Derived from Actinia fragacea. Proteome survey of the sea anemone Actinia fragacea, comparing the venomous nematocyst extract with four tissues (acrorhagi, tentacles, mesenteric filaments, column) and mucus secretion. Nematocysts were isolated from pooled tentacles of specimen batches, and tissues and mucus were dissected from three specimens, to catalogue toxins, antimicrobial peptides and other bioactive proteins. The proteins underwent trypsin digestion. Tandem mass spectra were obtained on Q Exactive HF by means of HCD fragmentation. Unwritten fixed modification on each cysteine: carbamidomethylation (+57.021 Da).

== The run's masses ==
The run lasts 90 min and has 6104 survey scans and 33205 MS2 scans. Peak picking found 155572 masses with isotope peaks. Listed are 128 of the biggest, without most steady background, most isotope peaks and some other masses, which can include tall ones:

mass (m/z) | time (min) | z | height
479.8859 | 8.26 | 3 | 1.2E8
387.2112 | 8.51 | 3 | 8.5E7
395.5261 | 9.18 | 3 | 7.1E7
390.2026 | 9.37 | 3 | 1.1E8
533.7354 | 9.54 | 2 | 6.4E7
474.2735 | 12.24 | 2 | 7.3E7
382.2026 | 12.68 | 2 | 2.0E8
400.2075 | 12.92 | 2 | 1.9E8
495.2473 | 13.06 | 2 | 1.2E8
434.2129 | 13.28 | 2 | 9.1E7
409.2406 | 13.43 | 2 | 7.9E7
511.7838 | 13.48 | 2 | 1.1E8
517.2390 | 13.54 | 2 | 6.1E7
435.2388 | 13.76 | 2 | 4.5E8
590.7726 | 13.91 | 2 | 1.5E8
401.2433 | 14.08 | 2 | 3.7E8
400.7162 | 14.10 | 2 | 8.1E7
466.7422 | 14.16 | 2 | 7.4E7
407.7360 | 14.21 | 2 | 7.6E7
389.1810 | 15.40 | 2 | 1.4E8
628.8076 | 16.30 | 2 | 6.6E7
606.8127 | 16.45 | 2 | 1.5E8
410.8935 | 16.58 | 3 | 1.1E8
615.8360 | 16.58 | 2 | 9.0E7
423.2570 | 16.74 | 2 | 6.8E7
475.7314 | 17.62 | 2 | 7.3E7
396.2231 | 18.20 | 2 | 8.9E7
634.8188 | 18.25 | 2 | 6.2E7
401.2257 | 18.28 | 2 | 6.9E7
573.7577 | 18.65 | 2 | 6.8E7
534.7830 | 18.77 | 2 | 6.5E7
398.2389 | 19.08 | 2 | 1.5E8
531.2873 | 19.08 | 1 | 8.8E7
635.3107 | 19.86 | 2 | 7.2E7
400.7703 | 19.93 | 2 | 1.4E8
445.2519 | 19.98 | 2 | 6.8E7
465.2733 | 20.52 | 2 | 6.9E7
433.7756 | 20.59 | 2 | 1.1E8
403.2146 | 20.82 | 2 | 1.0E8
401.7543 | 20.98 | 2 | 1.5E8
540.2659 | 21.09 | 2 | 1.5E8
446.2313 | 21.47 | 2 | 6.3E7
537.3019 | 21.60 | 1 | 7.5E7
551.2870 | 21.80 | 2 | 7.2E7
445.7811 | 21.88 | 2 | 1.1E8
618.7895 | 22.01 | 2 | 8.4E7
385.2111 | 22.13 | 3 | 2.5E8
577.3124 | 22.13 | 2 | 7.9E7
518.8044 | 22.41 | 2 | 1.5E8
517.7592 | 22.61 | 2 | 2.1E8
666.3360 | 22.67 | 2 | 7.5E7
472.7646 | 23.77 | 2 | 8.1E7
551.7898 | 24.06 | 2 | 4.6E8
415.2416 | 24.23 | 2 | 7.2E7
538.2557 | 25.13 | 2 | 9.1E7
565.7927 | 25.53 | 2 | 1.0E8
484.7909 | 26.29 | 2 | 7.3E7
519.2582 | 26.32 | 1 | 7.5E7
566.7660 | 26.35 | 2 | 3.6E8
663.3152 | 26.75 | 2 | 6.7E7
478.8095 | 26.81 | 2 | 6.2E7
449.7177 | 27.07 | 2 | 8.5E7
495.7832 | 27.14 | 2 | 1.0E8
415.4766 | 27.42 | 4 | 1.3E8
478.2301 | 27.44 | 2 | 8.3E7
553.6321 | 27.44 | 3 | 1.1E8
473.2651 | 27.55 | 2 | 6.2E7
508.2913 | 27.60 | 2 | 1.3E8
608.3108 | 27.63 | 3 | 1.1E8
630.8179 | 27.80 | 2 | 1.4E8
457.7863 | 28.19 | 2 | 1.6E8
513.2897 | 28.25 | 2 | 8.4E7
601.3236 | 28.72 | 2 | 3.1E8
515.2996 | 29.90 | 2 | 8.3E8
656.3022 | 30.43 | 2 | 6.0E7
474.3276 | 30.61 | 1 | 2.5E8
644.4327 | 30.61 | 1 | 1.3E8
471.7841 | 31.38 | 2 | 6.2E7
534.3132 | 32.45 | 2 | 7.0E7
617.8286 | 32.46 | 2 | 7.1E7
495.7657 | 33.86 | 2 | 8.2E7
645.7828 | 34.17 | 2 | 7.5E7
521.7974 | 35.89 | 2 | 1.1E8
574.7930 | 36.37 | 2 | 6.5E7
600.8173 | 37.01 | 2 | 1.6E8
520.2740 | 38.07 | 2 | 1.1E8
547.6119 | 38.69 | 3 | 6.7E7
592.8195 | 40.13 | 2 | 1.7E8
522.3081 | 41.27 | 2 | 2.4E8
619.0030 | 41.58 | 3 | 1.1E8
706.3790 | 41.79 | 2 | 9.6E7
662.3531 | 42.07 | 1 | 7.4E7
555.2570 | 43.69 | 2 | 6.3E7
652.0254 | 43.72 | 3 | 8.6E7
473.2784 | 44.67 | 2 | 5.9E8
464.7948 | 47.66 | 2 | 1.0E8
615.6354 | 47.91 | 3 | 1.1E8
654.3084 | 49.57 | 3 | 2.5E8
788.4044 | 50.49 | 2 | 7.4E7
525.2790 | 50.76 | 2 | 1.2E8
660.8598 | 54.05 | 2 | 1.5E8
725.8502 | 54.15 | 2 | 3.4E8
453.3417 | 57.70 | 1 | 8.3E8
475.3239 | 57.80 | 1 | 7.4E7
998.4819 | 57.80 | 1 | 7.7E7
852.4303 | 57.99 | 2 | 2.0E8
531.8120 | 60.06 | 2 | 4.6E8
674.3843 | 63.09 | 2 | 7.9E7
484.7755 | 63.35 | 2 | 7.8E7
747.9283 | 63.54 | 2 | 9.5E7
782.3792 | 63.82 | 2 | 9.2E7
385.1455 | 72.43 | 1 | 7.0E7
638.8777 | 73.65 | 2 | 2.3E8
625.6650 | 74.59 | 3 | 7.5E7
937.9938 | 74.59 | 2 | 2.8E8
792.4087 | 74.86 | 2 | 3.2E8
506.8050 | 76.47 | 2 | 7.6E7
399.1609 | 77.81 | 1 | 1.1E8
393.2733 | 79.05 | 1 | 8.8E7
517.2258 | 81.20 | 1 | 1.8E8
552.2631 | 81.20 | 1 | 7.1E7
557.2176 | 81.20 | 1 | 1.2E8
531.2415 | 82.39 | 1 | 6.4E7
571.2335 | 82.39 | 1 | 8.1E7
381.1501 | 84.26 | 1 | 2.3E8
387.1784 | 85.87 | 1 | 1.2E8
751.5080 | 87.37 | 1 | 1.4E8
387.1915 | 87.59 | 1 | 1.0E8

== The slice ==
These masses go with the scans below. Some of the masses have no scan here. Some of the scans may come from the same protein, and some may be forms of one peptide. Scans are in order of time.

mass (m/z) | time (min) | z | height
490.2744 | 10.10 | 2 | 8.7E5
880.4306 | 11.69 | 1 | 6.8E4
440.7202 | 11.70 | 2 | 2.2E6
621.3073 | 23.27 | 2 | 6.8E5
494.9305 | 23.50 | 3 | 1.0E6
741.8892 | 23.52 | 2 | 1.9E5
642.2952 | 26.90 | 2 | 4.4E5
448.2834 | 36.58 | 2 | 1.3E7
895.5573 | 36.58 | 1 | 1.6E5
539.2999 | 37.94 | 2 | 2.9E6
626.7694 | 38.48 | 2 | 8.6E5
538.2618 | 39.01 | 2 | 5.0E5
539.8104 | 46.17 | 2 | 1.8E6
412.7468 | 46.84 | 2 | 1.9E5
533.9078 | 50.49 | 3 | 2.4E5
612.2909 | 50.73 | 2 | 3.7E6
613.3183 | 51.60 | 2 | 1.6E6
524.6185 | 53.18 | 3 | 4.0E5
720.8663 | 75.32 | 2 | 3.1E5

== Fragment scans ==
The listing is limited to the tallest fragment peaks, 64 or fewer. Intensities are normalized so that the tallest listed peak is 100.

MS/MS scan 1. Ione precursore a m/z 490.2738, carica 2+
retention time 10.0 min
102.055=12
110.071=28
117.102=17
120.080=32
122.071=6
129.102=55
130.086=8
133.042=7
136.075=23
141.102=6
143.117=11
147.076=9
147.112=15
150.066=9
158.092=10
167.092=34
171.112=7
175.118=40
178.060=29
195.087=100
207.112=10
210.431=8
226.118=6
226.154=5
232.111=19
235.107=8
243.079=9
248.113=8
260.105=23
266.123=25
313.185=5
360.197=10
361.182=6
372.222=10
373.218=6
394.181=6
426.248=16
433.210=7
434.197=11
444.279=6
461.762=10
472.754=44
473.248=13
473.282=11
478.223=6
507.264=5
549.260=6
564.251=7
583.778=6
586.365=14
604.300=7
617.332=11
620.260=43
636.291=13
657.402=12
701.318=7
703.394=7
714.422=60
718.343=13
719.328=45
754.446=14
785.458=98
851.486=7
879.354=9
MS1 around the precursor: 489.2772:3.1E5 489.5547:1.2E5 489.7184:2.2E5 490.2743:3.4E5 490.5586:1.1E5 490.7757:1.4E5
Proposed sequence: GHAGAIIAGGR [99%]
From: Succinate--CoA ligase [ADP/GDP-forming] subunit alpha, mitochondrial (LOC116307395, A0A6P8J9G9, Actinia tenebrosa)
Annotation:
- immonium H, 110.071
- y1-NH3, 158.092
- a2, 167.092
- y1, 175.118
- b2, 195.087
- b3-H2O, 248.113
- b3, 266.123
- AGAI internal, 313.185
- y4, 360.197
- b5, 394.181
- y10^2, 461.762
- y5, 473.282
- b6, 507.264
- y6, 586.365
- y7, 657.402
- y8, 714.422
- y9, 785.458

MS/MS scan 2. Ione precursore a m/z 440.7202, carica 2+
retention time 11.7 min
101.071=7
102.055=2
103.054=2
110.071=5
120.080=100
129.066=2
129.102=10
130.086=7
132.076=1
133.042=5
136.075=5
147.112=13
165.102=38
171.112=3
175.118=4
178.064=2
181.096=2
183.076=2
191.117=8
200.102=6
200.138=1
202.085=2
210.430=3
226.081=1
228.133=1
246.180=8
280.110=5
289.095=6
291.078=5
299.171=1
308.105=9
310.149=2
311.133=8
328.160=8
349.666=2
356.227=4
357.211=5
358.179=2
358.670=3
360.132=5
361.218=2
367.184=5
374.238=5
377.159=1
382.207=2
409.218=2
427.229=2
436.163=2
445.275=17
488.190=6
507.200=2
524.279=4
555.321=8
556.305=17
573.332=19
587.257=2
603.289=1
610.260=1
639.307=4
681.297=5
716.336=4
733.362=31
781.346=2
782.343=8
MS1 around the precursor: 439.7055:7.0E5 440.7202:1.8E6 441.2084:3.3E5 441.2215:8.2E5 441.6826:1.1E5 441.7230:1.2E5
Proposed sequence: FCQAQVK [99%]
From: Aminopeptidase (LOC116303662, A0A6P8IQB2, Actinia tenebrosa)
Annotation:
- immonium Q, 101.071
- immonium F, 120.080
- y1-H2O, 129.102
- y1-NH3, 130.086
- immonium C(cam), 133.042
- y1, 147.112
- QA internal, 200.102
- QV-CO internal, 200.138
- QV internal, 228.133
- y2, 246.180
- a2, 280.110
- CQ internal, 289.095
- AQV internal, 299.171
- b2, 308.105
- QAQ internal, 328.160
- y3-H2O, 356.227
- y3-NH3, 357.211
- y6-NH3^2, 358.670
- CQA internal, 360.132
- y6^2, 367.184
- y3, 374.238
- QAQV internal, 427.229
- b3, 436.163
- y4, 445.275
- CQAQ internal, 488.190
- b4, 507.200
- y5-NH3, 556.305
- y5, 573.332
- y6-NH3, 716.336
- y6, 733.362

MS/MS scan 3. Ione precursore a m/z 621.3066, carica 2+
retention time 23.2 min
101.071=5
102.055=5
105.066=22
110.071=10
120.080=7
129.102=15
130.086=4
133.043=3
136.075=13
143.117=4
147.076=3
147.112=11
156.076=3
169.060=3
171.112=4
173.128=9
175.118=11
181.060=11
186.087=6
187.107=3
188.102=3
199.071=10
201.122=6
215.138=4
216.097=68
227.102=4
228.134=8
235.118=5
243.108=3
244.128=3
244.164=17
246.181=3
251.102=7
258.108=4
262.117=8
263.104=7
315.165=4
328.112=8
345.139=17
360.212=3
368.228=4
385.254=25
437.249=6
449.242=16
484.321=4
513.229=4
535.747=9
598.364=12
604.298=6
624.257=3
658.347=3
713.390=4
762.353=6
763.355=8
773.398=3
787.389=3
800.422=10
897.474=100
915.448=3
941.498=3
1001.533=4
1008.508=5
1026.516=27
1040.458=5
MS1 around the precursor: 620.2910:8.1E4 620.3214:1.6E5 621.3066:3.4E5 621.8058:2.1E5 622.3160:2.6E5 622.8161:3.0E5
Proposed sequence: SQEPSDNVPLR [99%]
From: Aminopeptidase (LOC116303662, A0A6P8IQB2, Actinia tenebrosa)
Annotation:
- immonium Q, 101.071
- immonium E, 102.055
- y1, 175.118
- a2, 188.102
- b2-NH3, 199.071
- b2, 216.097
- EP internal, 227.102
- QE internal, 258.108
- b3-NH3, 328.112
- b3, 345.139
- y3-NH3, 368.228
- y3, 385.254
- y8^2, 449.242
- y4, 484.321
- PSDNV internal, 513.229
- y5, 598.364
- y6, 713.390
- y7, 800.422
- y8, 897.474
- y9-H2O, 1008.508
- y9, 1026.516

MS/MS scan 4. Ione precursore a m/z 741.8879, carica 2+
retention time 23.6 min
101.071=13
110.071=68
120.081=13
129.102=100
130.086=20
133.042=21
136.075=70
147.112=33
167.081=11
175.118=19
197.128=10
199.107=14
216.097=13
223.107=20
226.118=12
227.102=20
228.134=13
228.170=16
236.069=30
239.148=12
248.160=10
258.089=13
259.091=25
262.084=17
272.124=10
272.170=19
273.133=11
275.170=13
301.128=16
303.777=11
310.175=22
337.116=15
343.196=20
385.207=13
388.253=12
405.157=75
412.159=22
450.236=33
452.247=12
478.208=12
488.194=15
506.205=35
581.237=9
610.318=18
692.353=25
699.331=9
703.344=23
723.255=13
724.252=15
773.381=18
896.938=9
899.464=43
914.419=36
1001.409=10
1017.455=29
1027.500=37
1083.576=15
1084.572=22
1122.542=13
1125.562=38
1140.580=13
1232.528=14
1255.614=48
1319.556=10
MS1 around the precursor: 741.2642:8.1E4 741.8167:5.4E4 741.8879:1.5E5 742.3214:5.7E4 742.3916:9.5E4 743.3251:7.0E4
Proposed sequence: VKDILSQTSNSYK [90%]
From: Aminopeptidase (LOC116303662, A0A6P8IQB2, Actinia tenebrosa)
Annotation:
- immonium Q, 101.071
- y1-H2O, 129.102
- y1-NH3, 130.086
- immonium Y, 136.075
- y1, 147.112
- b2, 228.170
- y2, 310.175
- b3, 343.196
- y12^2, 692.353
- y6, 699.331
- y8, 914.419
- y9, 1027.500
- y10, 1140.580
- y11, 1255.614

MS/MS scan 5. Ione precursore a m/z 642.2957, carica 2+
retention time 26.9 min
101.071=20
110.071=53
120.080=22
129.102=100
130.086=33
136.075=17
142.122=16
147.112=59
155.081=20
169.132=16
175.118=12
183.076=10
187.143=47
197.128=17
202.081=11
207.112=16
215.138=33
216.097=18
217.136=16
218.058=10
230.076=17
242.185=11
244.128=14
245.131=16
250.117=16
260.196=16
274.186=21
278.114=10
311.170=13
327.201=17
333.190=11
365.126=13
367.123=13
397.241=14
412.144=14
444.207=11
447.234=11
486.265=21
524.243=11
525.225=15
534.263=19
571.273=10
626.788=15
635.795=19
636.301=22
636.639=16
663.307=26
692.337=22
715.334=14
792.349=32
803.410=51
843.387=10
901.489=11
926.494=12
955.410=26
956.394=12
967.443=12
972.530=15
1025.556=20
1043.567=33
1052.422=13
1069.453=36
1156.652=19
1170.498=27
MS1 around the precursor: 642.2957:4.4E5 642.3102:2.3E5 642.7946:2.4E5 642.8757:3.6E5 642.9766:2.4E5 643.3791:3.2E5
Proposed sequence: ITNYEESNWK [99%]
From: Aminopeptidase (LOC116303662, A0A6P8IQB2, Actinia tenebrosa)
Annotation:
- y1-H2O, 129.102
- y1-NH3, 130.086
- immonium Y, 136.075
- y1, 147.112
- a2, 187.143
- b2-H2O, 197.128
- b2, 215.138
- b3-H2O, 311.170
- y2, 333.190
- y3, 447.234
- y4, 534.263
- y5, 663.307
- y6, 792.349
- y7, 955.410
- y8-NH3, 1052.422
- y8, 1069.453
- y9, 1170.498

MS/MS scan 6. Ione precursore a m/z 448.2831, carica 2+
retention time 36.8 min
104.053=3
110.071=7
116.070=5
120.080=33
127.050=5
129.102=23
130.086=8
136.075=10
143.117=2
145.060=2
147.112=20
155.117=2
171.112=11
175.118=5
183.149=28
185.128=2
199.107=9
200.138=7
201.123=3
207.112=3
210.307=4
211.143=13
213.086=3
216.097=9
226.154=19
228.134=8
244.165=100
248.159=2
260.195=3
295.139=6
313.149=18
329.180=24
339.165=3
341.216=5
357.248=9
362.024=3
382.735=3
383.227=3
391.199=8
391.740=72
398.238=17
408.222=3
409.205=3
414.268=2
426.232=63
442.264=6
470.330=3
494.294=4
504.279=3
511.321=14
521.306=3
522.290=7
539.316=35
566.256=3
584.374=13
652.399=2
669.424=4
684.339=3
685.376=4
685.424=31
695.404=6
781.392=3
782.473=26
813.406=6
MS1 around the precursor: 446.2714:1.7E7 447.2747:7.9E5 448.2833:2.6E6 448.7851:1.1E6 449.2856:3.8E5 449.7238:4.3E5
Proposed sequence: LPTNIIPK [99%]
From: Aminopeptidase (LOC116303662, A0A6P8IQB2, Actinia tenebrosa)
Annotation:
- y1-H2O, 129.102
- y1-NH3, 130.086
- y1, 147.112
- PT-CO internal, 171.112
- a2, 183.149
- PT internal, 199.107
- NI-CO internal, 200.138
- b2, 211.143
- TN internal, 216.097
- y2-H2O, 226.154
- NI internal, 228.134
- y2, 244.165
- PTN-H2O internal, 295.139
- PTN internal, 313.149
- TNI internal, 329.180
- NII internal, 341.216
- y3, 357.248
- y7-H2O^2, 382.735
- y7-NH3^2, 383.227
- y7^2, 391.740
- a4, 398.238
- b4-H2O, 408.222
- b4-NH3, 409.205
- b4, 426.232
- TNII internal, 442.264
- y4, 470.330
- a5, 511.321
- b5-H2O, 521.306
- b5-NH3, 522.290
- b5, 539.316
- y5, 584.374
- b6, 652.399
- y6, 685.424
- y7, 782.473

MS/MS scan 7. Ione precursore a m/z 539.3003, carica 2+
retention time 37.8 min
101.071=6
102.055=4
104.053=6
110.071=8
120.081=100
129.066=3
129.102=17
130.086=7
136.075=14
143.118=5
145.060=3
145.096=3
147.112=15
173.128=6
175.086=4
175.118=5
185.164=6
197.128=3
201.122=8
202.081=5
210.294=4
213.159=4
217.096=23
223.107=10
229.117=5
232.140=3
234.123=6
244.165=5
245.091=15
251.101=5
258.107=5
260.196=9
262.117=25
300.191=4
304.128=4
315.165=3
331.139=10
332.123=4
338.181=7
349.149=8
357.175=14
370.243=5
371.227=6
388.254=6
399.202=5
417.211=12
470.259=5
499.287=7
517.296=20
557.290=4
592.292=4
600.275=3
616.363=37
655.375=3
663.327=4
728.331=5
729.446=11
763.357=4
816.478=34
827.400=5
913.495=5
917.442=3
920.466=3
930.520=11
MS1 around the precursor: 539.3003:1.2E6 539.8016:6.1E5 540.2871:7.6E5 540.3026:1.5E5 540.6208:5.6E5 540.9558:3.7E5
Proposed sequence: FNSLVEQIK [99%]
From: LOW QUALITY PROTEIN: dynein heavy chain 8, axonemal-like (LOC116303772, A0A6P8ISM8, Actinia tenebrosa)
Annotation:
- immonium Q, 101.071
- immonium E, 102.055
- immonium F, 120.081
- y1-H2O, 129.102
- y1-NH3, 130.086
- y1, 147.112
- SL-CO internal, 173.128
- LV-CO internal, 185.164
- SL internal, 201.122
- NS internal, 202.081
- LV internal, 213.159
- VE internal, 229.117
- a2, 234.123
- b2-NH3, 245.091
- EQ internal, 258.107
- y2, 260.196
- b2, 262.117
- SLV internal, 300.191
- NSL internal, 315.165
- b3-H2O, 331.139
- b3-NH3, 332.123
- b3, 349.149
- VEQ internal, 357.175
- y3-H2O, 370.243
- y3-NH3, 371.227
- y3, 388.254
- LVEQ internal, 470.259
- y4-H2O, 499.287
- y4, 517.296
- y5, 616.363
- y6, 729.446
- y7, 816.478
- y8, 930.520

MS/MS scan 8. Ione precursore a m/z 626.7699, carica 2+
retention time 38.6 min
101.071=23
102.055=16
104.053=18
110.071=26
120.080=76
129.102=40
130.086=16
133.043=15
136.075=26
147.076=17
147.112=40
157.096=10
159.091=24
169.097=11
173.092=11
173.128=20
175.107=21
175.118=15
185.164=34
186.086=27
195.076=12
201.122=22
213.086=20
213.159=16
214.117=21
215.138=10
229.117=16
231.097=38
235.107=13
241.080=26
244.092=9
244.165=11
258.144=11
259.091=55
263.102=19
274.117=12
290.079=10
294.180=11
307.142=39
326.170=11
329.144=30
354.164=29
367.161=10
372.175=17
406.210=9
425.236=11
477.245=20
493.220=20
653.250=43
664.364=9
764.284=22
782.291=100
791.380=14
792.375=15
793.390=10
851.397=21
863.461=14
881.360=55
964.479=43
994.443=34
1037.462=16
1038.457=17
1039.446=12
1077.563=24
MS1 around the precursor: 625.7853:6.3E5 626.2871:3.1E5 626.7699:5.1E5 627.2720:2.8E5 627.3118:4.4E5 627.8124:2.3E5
Proposed sequence: EELVECWCK [99%]
From: LOW QUALITY PROTEIN: dynein heavy chain 8, axonemal-like (LOC116303772, A0A6P8ISM8, Actinia tenebrosa)
Annotation:
- a1, 102.055
- y1-H2O, 129.102
- y1-NH3, 130.086
- immonium C(cam), 133.043
- y1, 147.112
- immonium W, 159.091
- a2, 231.097
- b2-H2O, 241.080
- b2, 259.091
- y2, 307.142
- b3-H2O, 354.164
- b3, 372.175
- y3, 493.220
- y4, 653.250
- y5-H2O, 764.284
- y5, 782.291
- y6, 881.360
- y7, 994.443

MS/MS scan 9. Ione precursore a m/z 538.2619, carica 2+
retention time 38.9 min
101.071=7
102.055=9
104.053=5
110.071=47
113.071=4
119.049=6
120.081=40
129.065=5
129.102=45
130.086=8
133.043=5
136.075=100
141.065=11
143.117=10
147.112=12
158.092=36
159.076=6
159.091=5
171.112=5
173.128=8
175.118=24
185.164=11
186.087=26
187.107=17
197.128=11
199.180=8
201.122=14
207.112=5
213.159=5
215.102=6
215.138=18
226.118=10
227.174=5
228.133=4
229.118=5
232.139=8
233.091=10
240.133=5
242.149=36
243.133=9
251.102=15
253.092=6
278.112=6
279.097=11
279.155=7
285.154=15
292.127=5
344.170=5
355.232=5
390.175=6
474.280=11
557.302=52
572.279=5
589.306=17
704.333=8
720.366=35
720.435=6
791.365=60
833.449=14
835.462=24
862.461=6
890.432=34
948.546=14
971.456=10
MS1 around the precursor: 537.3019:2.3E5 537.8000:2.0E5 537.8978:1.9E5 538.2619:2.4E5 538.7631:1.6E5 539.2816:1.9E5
Proposed sequence: NAVSDDLWR [99%]
From: Aminopeptidase (LOC116303662, A0A6P8IQB2, Actinia tenebrosa)
Annotation:
- a2, 158.092
- immonium W, 159.091
- y1, 175.118
- b2, 186.087
- b3, 285.154
- y2-NH3, 344.170
- y3, 474.280
- y4-NH3, 572.279
- y4, 589.306
- y5, 704.333
- y6, 791.365
- y7, 890.432

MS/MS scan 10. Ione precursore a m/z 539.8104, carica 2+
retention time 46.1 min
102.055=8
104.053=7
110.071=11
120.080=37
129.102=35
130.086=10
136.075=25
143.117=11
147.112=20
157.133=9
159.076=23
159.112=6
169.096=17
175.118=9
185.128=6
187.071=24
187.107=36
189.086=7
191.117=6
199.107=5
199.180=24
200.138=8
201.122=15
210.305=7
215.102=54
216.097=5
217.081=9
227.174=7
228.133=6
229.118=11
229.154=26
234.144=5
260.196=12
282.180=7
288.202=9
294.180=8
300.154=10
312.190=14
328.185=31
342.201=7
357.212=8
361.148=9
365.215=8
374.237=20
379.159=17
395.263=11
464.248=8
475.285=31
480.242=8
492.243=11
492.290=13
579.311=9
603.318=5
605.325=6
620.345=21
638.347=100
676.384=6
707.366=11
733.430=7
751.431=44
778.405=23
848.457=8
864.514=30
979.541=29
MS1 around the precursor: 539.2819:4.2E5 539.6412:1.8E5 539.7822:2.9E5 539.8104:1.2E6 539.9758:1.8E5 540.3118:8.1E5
Proposed sequence: VDIFKESLK [99%]
From: LOW QUALITY PROTEIN: dynein heavy chain 8, axonemal-like (LOC116303772, A0A6P8ISM8, Actinia tenebrosa)
Annotation:
- immonium E, 102.055
- immonium F, 120.080
- y1-H2O, 129.102
- y1-NH3, 130.086
- y1, 147.112
- a2, 187.107
- b2, 215.102
- y2, 260.196
- b3, 328.185
- FKES internal, 492.243
- y6, 751.431
- y7, 864.514
- y8, 979.541

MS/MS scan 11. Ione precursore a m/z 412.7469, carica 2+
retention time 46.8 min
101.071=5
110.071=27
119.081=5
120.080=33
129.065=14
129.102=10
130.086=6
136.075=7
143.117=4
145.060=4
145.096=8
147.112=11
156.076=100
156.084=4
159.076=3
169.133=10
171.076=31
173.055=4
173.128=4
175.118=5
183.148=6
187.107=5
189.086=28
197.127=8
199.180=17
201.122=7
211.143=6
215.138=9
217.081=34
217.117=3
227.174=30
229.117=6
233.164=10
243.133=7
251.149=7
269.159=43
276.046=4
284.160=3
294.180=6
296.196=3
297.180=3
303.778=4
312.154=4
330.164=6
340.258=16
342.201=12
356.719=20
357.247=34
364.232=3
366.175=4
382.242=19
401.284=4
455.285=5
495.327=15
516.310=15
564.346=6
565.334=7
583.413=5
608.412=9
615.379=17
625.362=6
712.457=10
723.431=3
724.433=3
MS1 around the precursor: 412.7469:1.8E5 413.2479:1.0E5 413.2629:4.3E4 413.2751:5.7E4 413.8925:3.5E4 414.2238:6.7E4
Proposed sequence: TDLIILH [99%]
From: Aminopeptidase (LOC116303662, A0A6P8IQB2, Actinia tenebrosa)
Annotation:
- immonium H, 110.071
- y1, 156.076
- a2, 189.086
- b2, 217.081
- y2-H2O, 251.149
- y2, 269.159
- b3-H2O, 312.154
- b3, 330.164
- LII internal, 340.258
- DLI internal, 342.201
- y3-H2O, 364.232
- y3, 382.242
- DLII internal, 455.285
- y4, 495.327
- y5, 608.412
- y6, 723.431

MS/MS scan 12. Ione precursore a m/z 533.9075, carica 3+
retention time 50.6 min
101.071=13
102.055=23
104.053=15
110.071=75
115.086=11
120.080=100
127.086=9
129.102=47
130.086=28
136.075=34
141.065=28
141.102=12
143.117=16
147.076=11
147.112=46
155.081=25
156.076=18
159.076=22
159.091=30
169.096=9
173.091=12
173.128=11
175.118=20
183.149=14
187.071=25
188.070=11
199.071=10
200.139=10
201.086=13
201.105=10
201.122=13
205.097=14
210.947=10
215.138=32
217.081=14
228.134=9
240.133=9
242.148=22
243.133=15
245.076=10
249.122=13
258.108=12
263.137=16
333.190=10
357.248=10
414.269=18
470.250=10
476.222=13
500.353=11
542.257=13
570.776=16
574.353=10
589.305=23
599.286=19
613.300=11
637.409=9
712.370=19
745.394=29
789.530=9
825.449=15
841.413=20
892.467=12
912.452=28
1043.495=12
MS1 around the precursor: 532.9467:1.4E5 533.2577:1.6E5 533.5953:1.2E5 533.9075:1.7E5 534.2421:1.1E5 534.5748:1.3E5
Proposed sequence: ADDTGPMAELEHWK [99%]
From: LOW QUALITY PROTEIN: dynein heavy chain 8, axonemal-like (LOC116303772, A0A6P8ISM8, Actinia tenebrosa)
Annotation:
- immonium E, 102.055
- immonium M, 104.053
- immonium H, 110.071
- y1-H2O, 129.102
- y1-NH3, 130.086
- y1, 147.112
- a2, 159.076
- immonium W, 159.091
- b2, 187.071
- y2, 333.190
- y3, 470.250
- PMAEL internal, 542.257
- y9^2, 570.776
- y4, 599.286
- y5, 712.370
- y6, 841.413
- y7, 912.452
- y8, 1043.495

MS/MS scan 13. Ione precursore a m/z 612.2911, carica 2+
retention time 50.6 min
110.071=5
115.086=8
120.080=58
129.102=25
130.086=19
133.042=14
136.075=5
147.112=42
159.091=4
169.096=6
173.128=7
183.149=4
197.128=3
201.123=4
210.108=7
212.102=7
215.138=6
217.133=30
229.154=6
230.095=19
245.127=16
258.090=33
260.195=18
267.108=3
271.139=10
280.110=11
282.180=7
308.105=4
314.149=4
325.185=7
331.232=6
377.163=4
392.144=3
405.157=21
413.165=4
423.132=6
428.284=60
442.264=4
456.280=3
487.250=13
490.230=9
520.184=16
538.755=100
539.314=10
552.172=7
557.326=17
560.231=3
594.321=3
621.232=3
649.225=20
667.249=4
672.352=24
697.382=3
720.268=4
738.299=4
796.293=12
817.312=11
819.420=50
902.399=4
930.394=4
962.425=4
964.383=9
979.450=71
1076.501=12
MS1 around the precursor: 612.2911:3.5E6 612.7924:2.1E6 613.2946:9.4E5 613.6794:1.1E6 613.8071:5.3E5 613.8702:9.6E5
Proposed sequence: FPCFDEPALK [99%]
From: Aminopeptidase (LOC116303662, A0A6P8IQB2, Actinia tenebrosa)
Annotation:
- immonium F, 120.080
- y1-H2O, 129.102
- y1-NH3, 130.086
- immonium C(cam), 133.042
- y1, 147.112
- PA internal, 169.096
- a2, 217.133
- PC-CO internal, 230.095
- b2, 245.127
- PC internal, 258.090
- y2, 260.195
- CF-CO internal, 280.110
- PAL internal, 282.180
- CF internal, 308.105
- y3, 331.232
- a3, 377.163
- FDE internal, 392.144
- b3, 405.157
- DEPA internal, 413.165
- CFD internal, 423.132
- y4, 428.284
- y8^2, 490.230
- PCFD internal, 520.184
- y9^2, 538.755
- y5-H2O, 539.314
- CFDE internal, 552.172
- y5, 557.326
- PCFDE internal, 649.225
- b5, 667.249
- y6, 672.352
- b6, 796.293
- y7, 819.420
- y8-NH3, 962.425
- b8, 964.383
- y8, 979.450
- y9, 1076.501

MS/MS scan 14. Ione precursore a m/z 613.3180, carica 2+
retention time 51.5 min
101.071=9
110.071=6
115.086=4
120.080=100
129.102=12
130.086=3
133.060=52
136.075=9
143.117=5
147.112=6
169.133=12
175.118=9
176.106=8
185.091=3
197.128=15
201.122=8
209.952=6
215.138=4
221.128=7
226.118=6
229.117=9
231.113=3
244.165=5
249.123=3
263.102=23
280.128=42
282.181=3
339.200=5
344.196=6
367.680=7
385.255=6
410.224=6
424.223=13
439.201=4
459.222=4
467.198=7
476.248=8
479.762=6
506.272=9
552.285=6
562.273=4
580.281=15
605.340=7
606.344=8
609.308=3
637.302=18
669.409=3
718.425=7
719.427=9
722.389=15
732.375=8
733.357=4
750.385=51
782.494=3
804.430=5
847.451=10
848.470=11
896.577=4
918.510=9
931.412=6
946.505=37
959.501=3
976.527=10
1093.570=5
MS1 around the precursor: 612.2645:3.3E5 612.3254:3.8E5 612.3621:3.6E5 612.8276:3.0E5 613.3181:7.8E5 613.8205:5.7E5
Proposed sequence: GGNTHLGLPVFN [99%]
From: Succinate--CoA ligase [ADP/GDP-forming] subunit alpha, mitochondrial (LOC116307395, A0A6P8J9G9, Actinia tenebrosa)
Annotation:
- immonium H, 110.071
- immonium F, 120.080
- y1, 133.060
- PV-CO internal, 169.133
- PV internal, 197.128
- y2-NH3, 263.102
- y2, 280.128
- PVF internal, 344.196
- b9^2, 424.223
- a5, 439.201
- y4-NH3, 459.222
- b5, 467.198
- y4, 476.248
- a6, 552.285
- b6-H2O, 562.273
- b6, 580.281
- a7, 609.308
- b7, 637.302
- a8, 722.389
- b8-H2O, 732.375
- b8-NH3, 733.357
- b8, 750.385
- a10, 918.510
- b10, 946.505
- b11, 1093.570

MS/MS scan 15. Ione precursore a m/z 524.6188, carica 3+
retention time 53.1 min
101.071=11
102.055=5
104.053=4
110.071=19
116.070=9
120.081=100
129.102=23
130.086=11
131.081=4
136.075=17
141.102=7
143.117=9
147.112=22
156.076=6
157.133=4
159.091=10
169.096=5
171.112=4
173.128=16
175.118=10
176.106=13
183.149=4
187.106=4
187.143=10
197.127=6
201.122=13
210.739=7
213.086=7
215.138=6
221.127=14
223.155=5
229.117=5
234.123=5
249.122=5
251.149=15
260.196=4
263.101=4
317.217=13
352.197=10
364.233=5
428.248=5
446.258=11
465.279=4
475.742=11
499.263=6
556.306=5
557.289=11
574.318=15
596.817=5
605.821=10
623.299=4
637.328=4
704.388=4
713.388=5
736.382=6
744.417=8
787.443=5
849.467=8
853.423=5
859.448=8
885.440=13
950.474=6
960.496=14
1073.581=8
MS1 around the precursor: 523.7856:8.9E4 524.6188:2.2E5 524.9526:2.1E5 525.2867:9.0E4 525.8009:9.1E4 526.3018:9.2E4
Proposed sequence: FTLHLTDGLQEGLK [99%]
From: LOW QUALITY PROTEIN: dynein heavy chain 8, axonemal-like (LOC116303772, A0A6P8ISM8, Actinia tenebrosa)
Annotation:
- immonium Q, 101.071
- immonium E, 102.055
- immonium H, 110.071
- immonium F, 120.081
- y1-H2O, 129.102
- y1-NH3, 130.086
- GL-CO internal, 143.117
- y1, 147.112
- GL internal, 171.112
- TL-CO internal, 187.143
- TL-H2O internal, 197.127
- TL internal, 215.138
- a2, 221.127
- LH-CO internal, 223.155
- b2, 249.122
- LH internal, 251.149
- y2, 260.196
- y3, 317.217
- TLH internal, 352.197
- LHL internal, 364.233
- y4-H2O, 428.248
- y4, 446.258
- TLHL internal, 465.279
- b4, 499.263
- y5-H2O, 556.306
- y5-NH3, 557.289
- y5, 574.318
- y11-H2O^2, 596.817
- y11^2, 605.821
- b6, 713.388
- y7, 744.417
- y8, 859.448
- b8, 885.440
- y9, 960.496
- y10, 1073.581

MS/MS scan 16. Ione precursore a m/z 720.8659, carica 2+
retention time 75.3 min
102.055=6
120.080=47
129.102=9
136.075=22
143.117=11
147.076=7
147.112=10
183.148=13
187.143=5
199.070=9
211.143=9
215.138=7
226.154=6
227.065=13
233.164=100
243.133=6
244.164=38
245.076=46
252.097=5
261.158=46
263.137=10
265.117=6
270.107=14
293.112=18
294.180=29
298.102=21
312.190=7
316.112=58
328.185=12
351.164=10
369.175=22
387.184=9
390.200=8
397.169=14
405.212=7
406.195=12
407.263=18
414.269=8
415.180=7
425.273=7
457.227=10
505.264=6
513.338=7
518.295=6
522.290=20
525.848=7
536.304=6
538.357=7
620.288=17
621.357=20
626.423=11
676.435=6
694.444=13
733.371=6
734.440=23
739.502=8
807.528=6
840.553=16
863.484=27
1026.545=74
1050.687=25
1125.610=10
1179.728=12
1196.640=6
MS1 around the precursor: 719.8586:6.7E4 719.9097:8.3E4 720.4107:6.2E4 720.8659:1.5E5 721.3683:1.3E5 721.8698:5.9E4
Proposed sequence: EDAVYEIVDIFK [99%]
From: LOW QUALITY PROTEIN: dynein heavy chain 8, axonemal-like (LOC116303772, A0A6P8ISM8, Actinia tenebrosa)
Annotation:
- a1, 102.055
- immonium F, 120.080
- y1-H2O, 129.102
- immonium Y, 136.075
- y1, 147.112
- EI-CO internal, 215.138
- b2-H2O, 227.065
- IF-CO internal, 233.164
- EI internal, 243.133
- b2, 245.076
- IF internal, 261.158
- VY internal, 263.137
- YE-CO internal, 265.117
- YE internal, 293.112
- y2, 294.180
- b3-H2O, 298.102
- b3, 316.112
- IVD internal, 328.185
- a4, 387.184
- b4-H2O, 397.169
- YEI internal, 406.195
- y3, 407.263
- b4, 415.180
- EIVD internal, 457.227
- y4-NH3, 505.264
- y4, 522.290
- y5, 621.357
- y6, 734.440
- y7, 863.484
- y8, 1026.545
- y9, 1125.610
- y10, 1196.640

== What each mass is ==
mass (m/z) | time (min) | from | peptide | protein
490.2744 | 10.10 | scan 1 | GHAGAIIAGGR | Succinate--CoA ligase [ADP/GDP-forming] subunit alpha, mitochondrial (A0A6P8J9G9)
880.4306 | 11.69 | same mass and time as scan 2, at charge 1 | FCQAQVK | Aminopeptidase (A0A6P8IQB2)
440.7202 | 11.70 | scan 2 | FCQAQVK | Aminopeptidase (A0A6P8IQB2)
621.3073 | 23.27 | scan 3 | SQEPSDNVPLR | Aminopeptidase (A0A6P8IQB2)
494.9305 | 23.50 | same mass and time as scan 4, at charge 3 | VKDILSQTSNSYK | Aminopeptidase (A0A6P8IQB2)
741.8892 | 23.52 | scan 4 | VKDILSQTSNSYK | Aminopeptidase (A0A6P8IQB2)
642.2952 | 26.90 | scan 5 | ITNYEESNWK | Aminopeptidase (A0A6P8IQB2)
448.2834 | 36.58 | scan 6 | LPTNIIPK | Aminopeptidase (A0A6P8IQB2)
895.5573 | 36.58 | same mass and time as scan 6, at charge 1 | LPTNIIPK | Aminopeptidase (A0A6P8IQB2)
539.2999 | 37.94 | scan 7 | FNSLVEQIK | LOW QUALITY PROTEIN: dynein heavy chain 8, axonemal-like (A0A6P8ISM8)
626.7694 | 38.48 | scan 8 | EELVECWCK | LOW QUALITY PROTEIN: dynein heavy chain 8, axonemal-like (A0A6P8ISM8)
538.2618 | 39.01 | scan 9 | NAVSDDLWR | Aminopeptidase (A0A6P8IQB2)
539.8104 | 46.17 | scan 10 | VDIFKESLK | LOW QUALITY PROTEIN: dynein heavy chain 8, axonemal-like (A0A6P8ISM8)
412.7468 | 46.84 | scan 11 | TDLIILH | Aminopeptidase (A0A6P8IQB2)
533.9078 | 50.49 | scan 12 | ADDTGPMAELEHWK | LOW QUALITY PROTEIN: dynein heavy chain 8, axonemal-like (A0A6P8ISM8)
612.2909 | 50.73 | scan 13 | FPCFDEPALK | Aminopeptidase (A0A6P8IQB2)
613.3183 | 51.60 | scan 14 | GGNTHLGLPVFN | Succinate--CoA ligase [ADP/GDP-forming] subunit alpha, mitochondrial (A0A6P8J9G9)
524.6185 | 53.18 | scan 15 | FTLHLTDGLQEGLK | LOW QUALITY PROTEIN: dynein heavy chain 8, axonemal-like (A0A6P8ISM8)
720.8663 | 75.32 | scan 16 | EDAVYEIVDIFK | LOW QUALITY PROTEIN: dynein heavy chain 8, axonemal-like (A0A6P8ISM8)

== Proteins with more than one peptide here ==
- Scans 1 and 14: 2 peptides of Succinate--CoA ligase [ADP/GDP-forming] subunit alpha, mitochondrial (LOC116307395, A0A6P8J9G9, Actinia tenebrosa). These scans cover residues 75-86 and 282-292 of its 332 residues.
- Scans 2, 3, 4, 5, 6, 9, 11 and 13: 8 peptides of Aminopeptidase (LOC116303662, A0A6P8IQB2, Actinia tenebrosa). These scans cover residues 5-15, 104-111, 140-146, 240-249, 520-528, 642-651, 716-728 and 766-772 of its 978 residues.
- Scans 7, 8, 10, 12, 15 and 16: 6 peptides of LOW QUALITY PROTEIN: dynein heavy chain 8, axonemal-like (LOC116303772, A0A6P8ISM8, Actinia tenebrosa). These scans cover residues 69-82, 211-219, 235-248, 254-262 and 836-851 of its 4540 residues.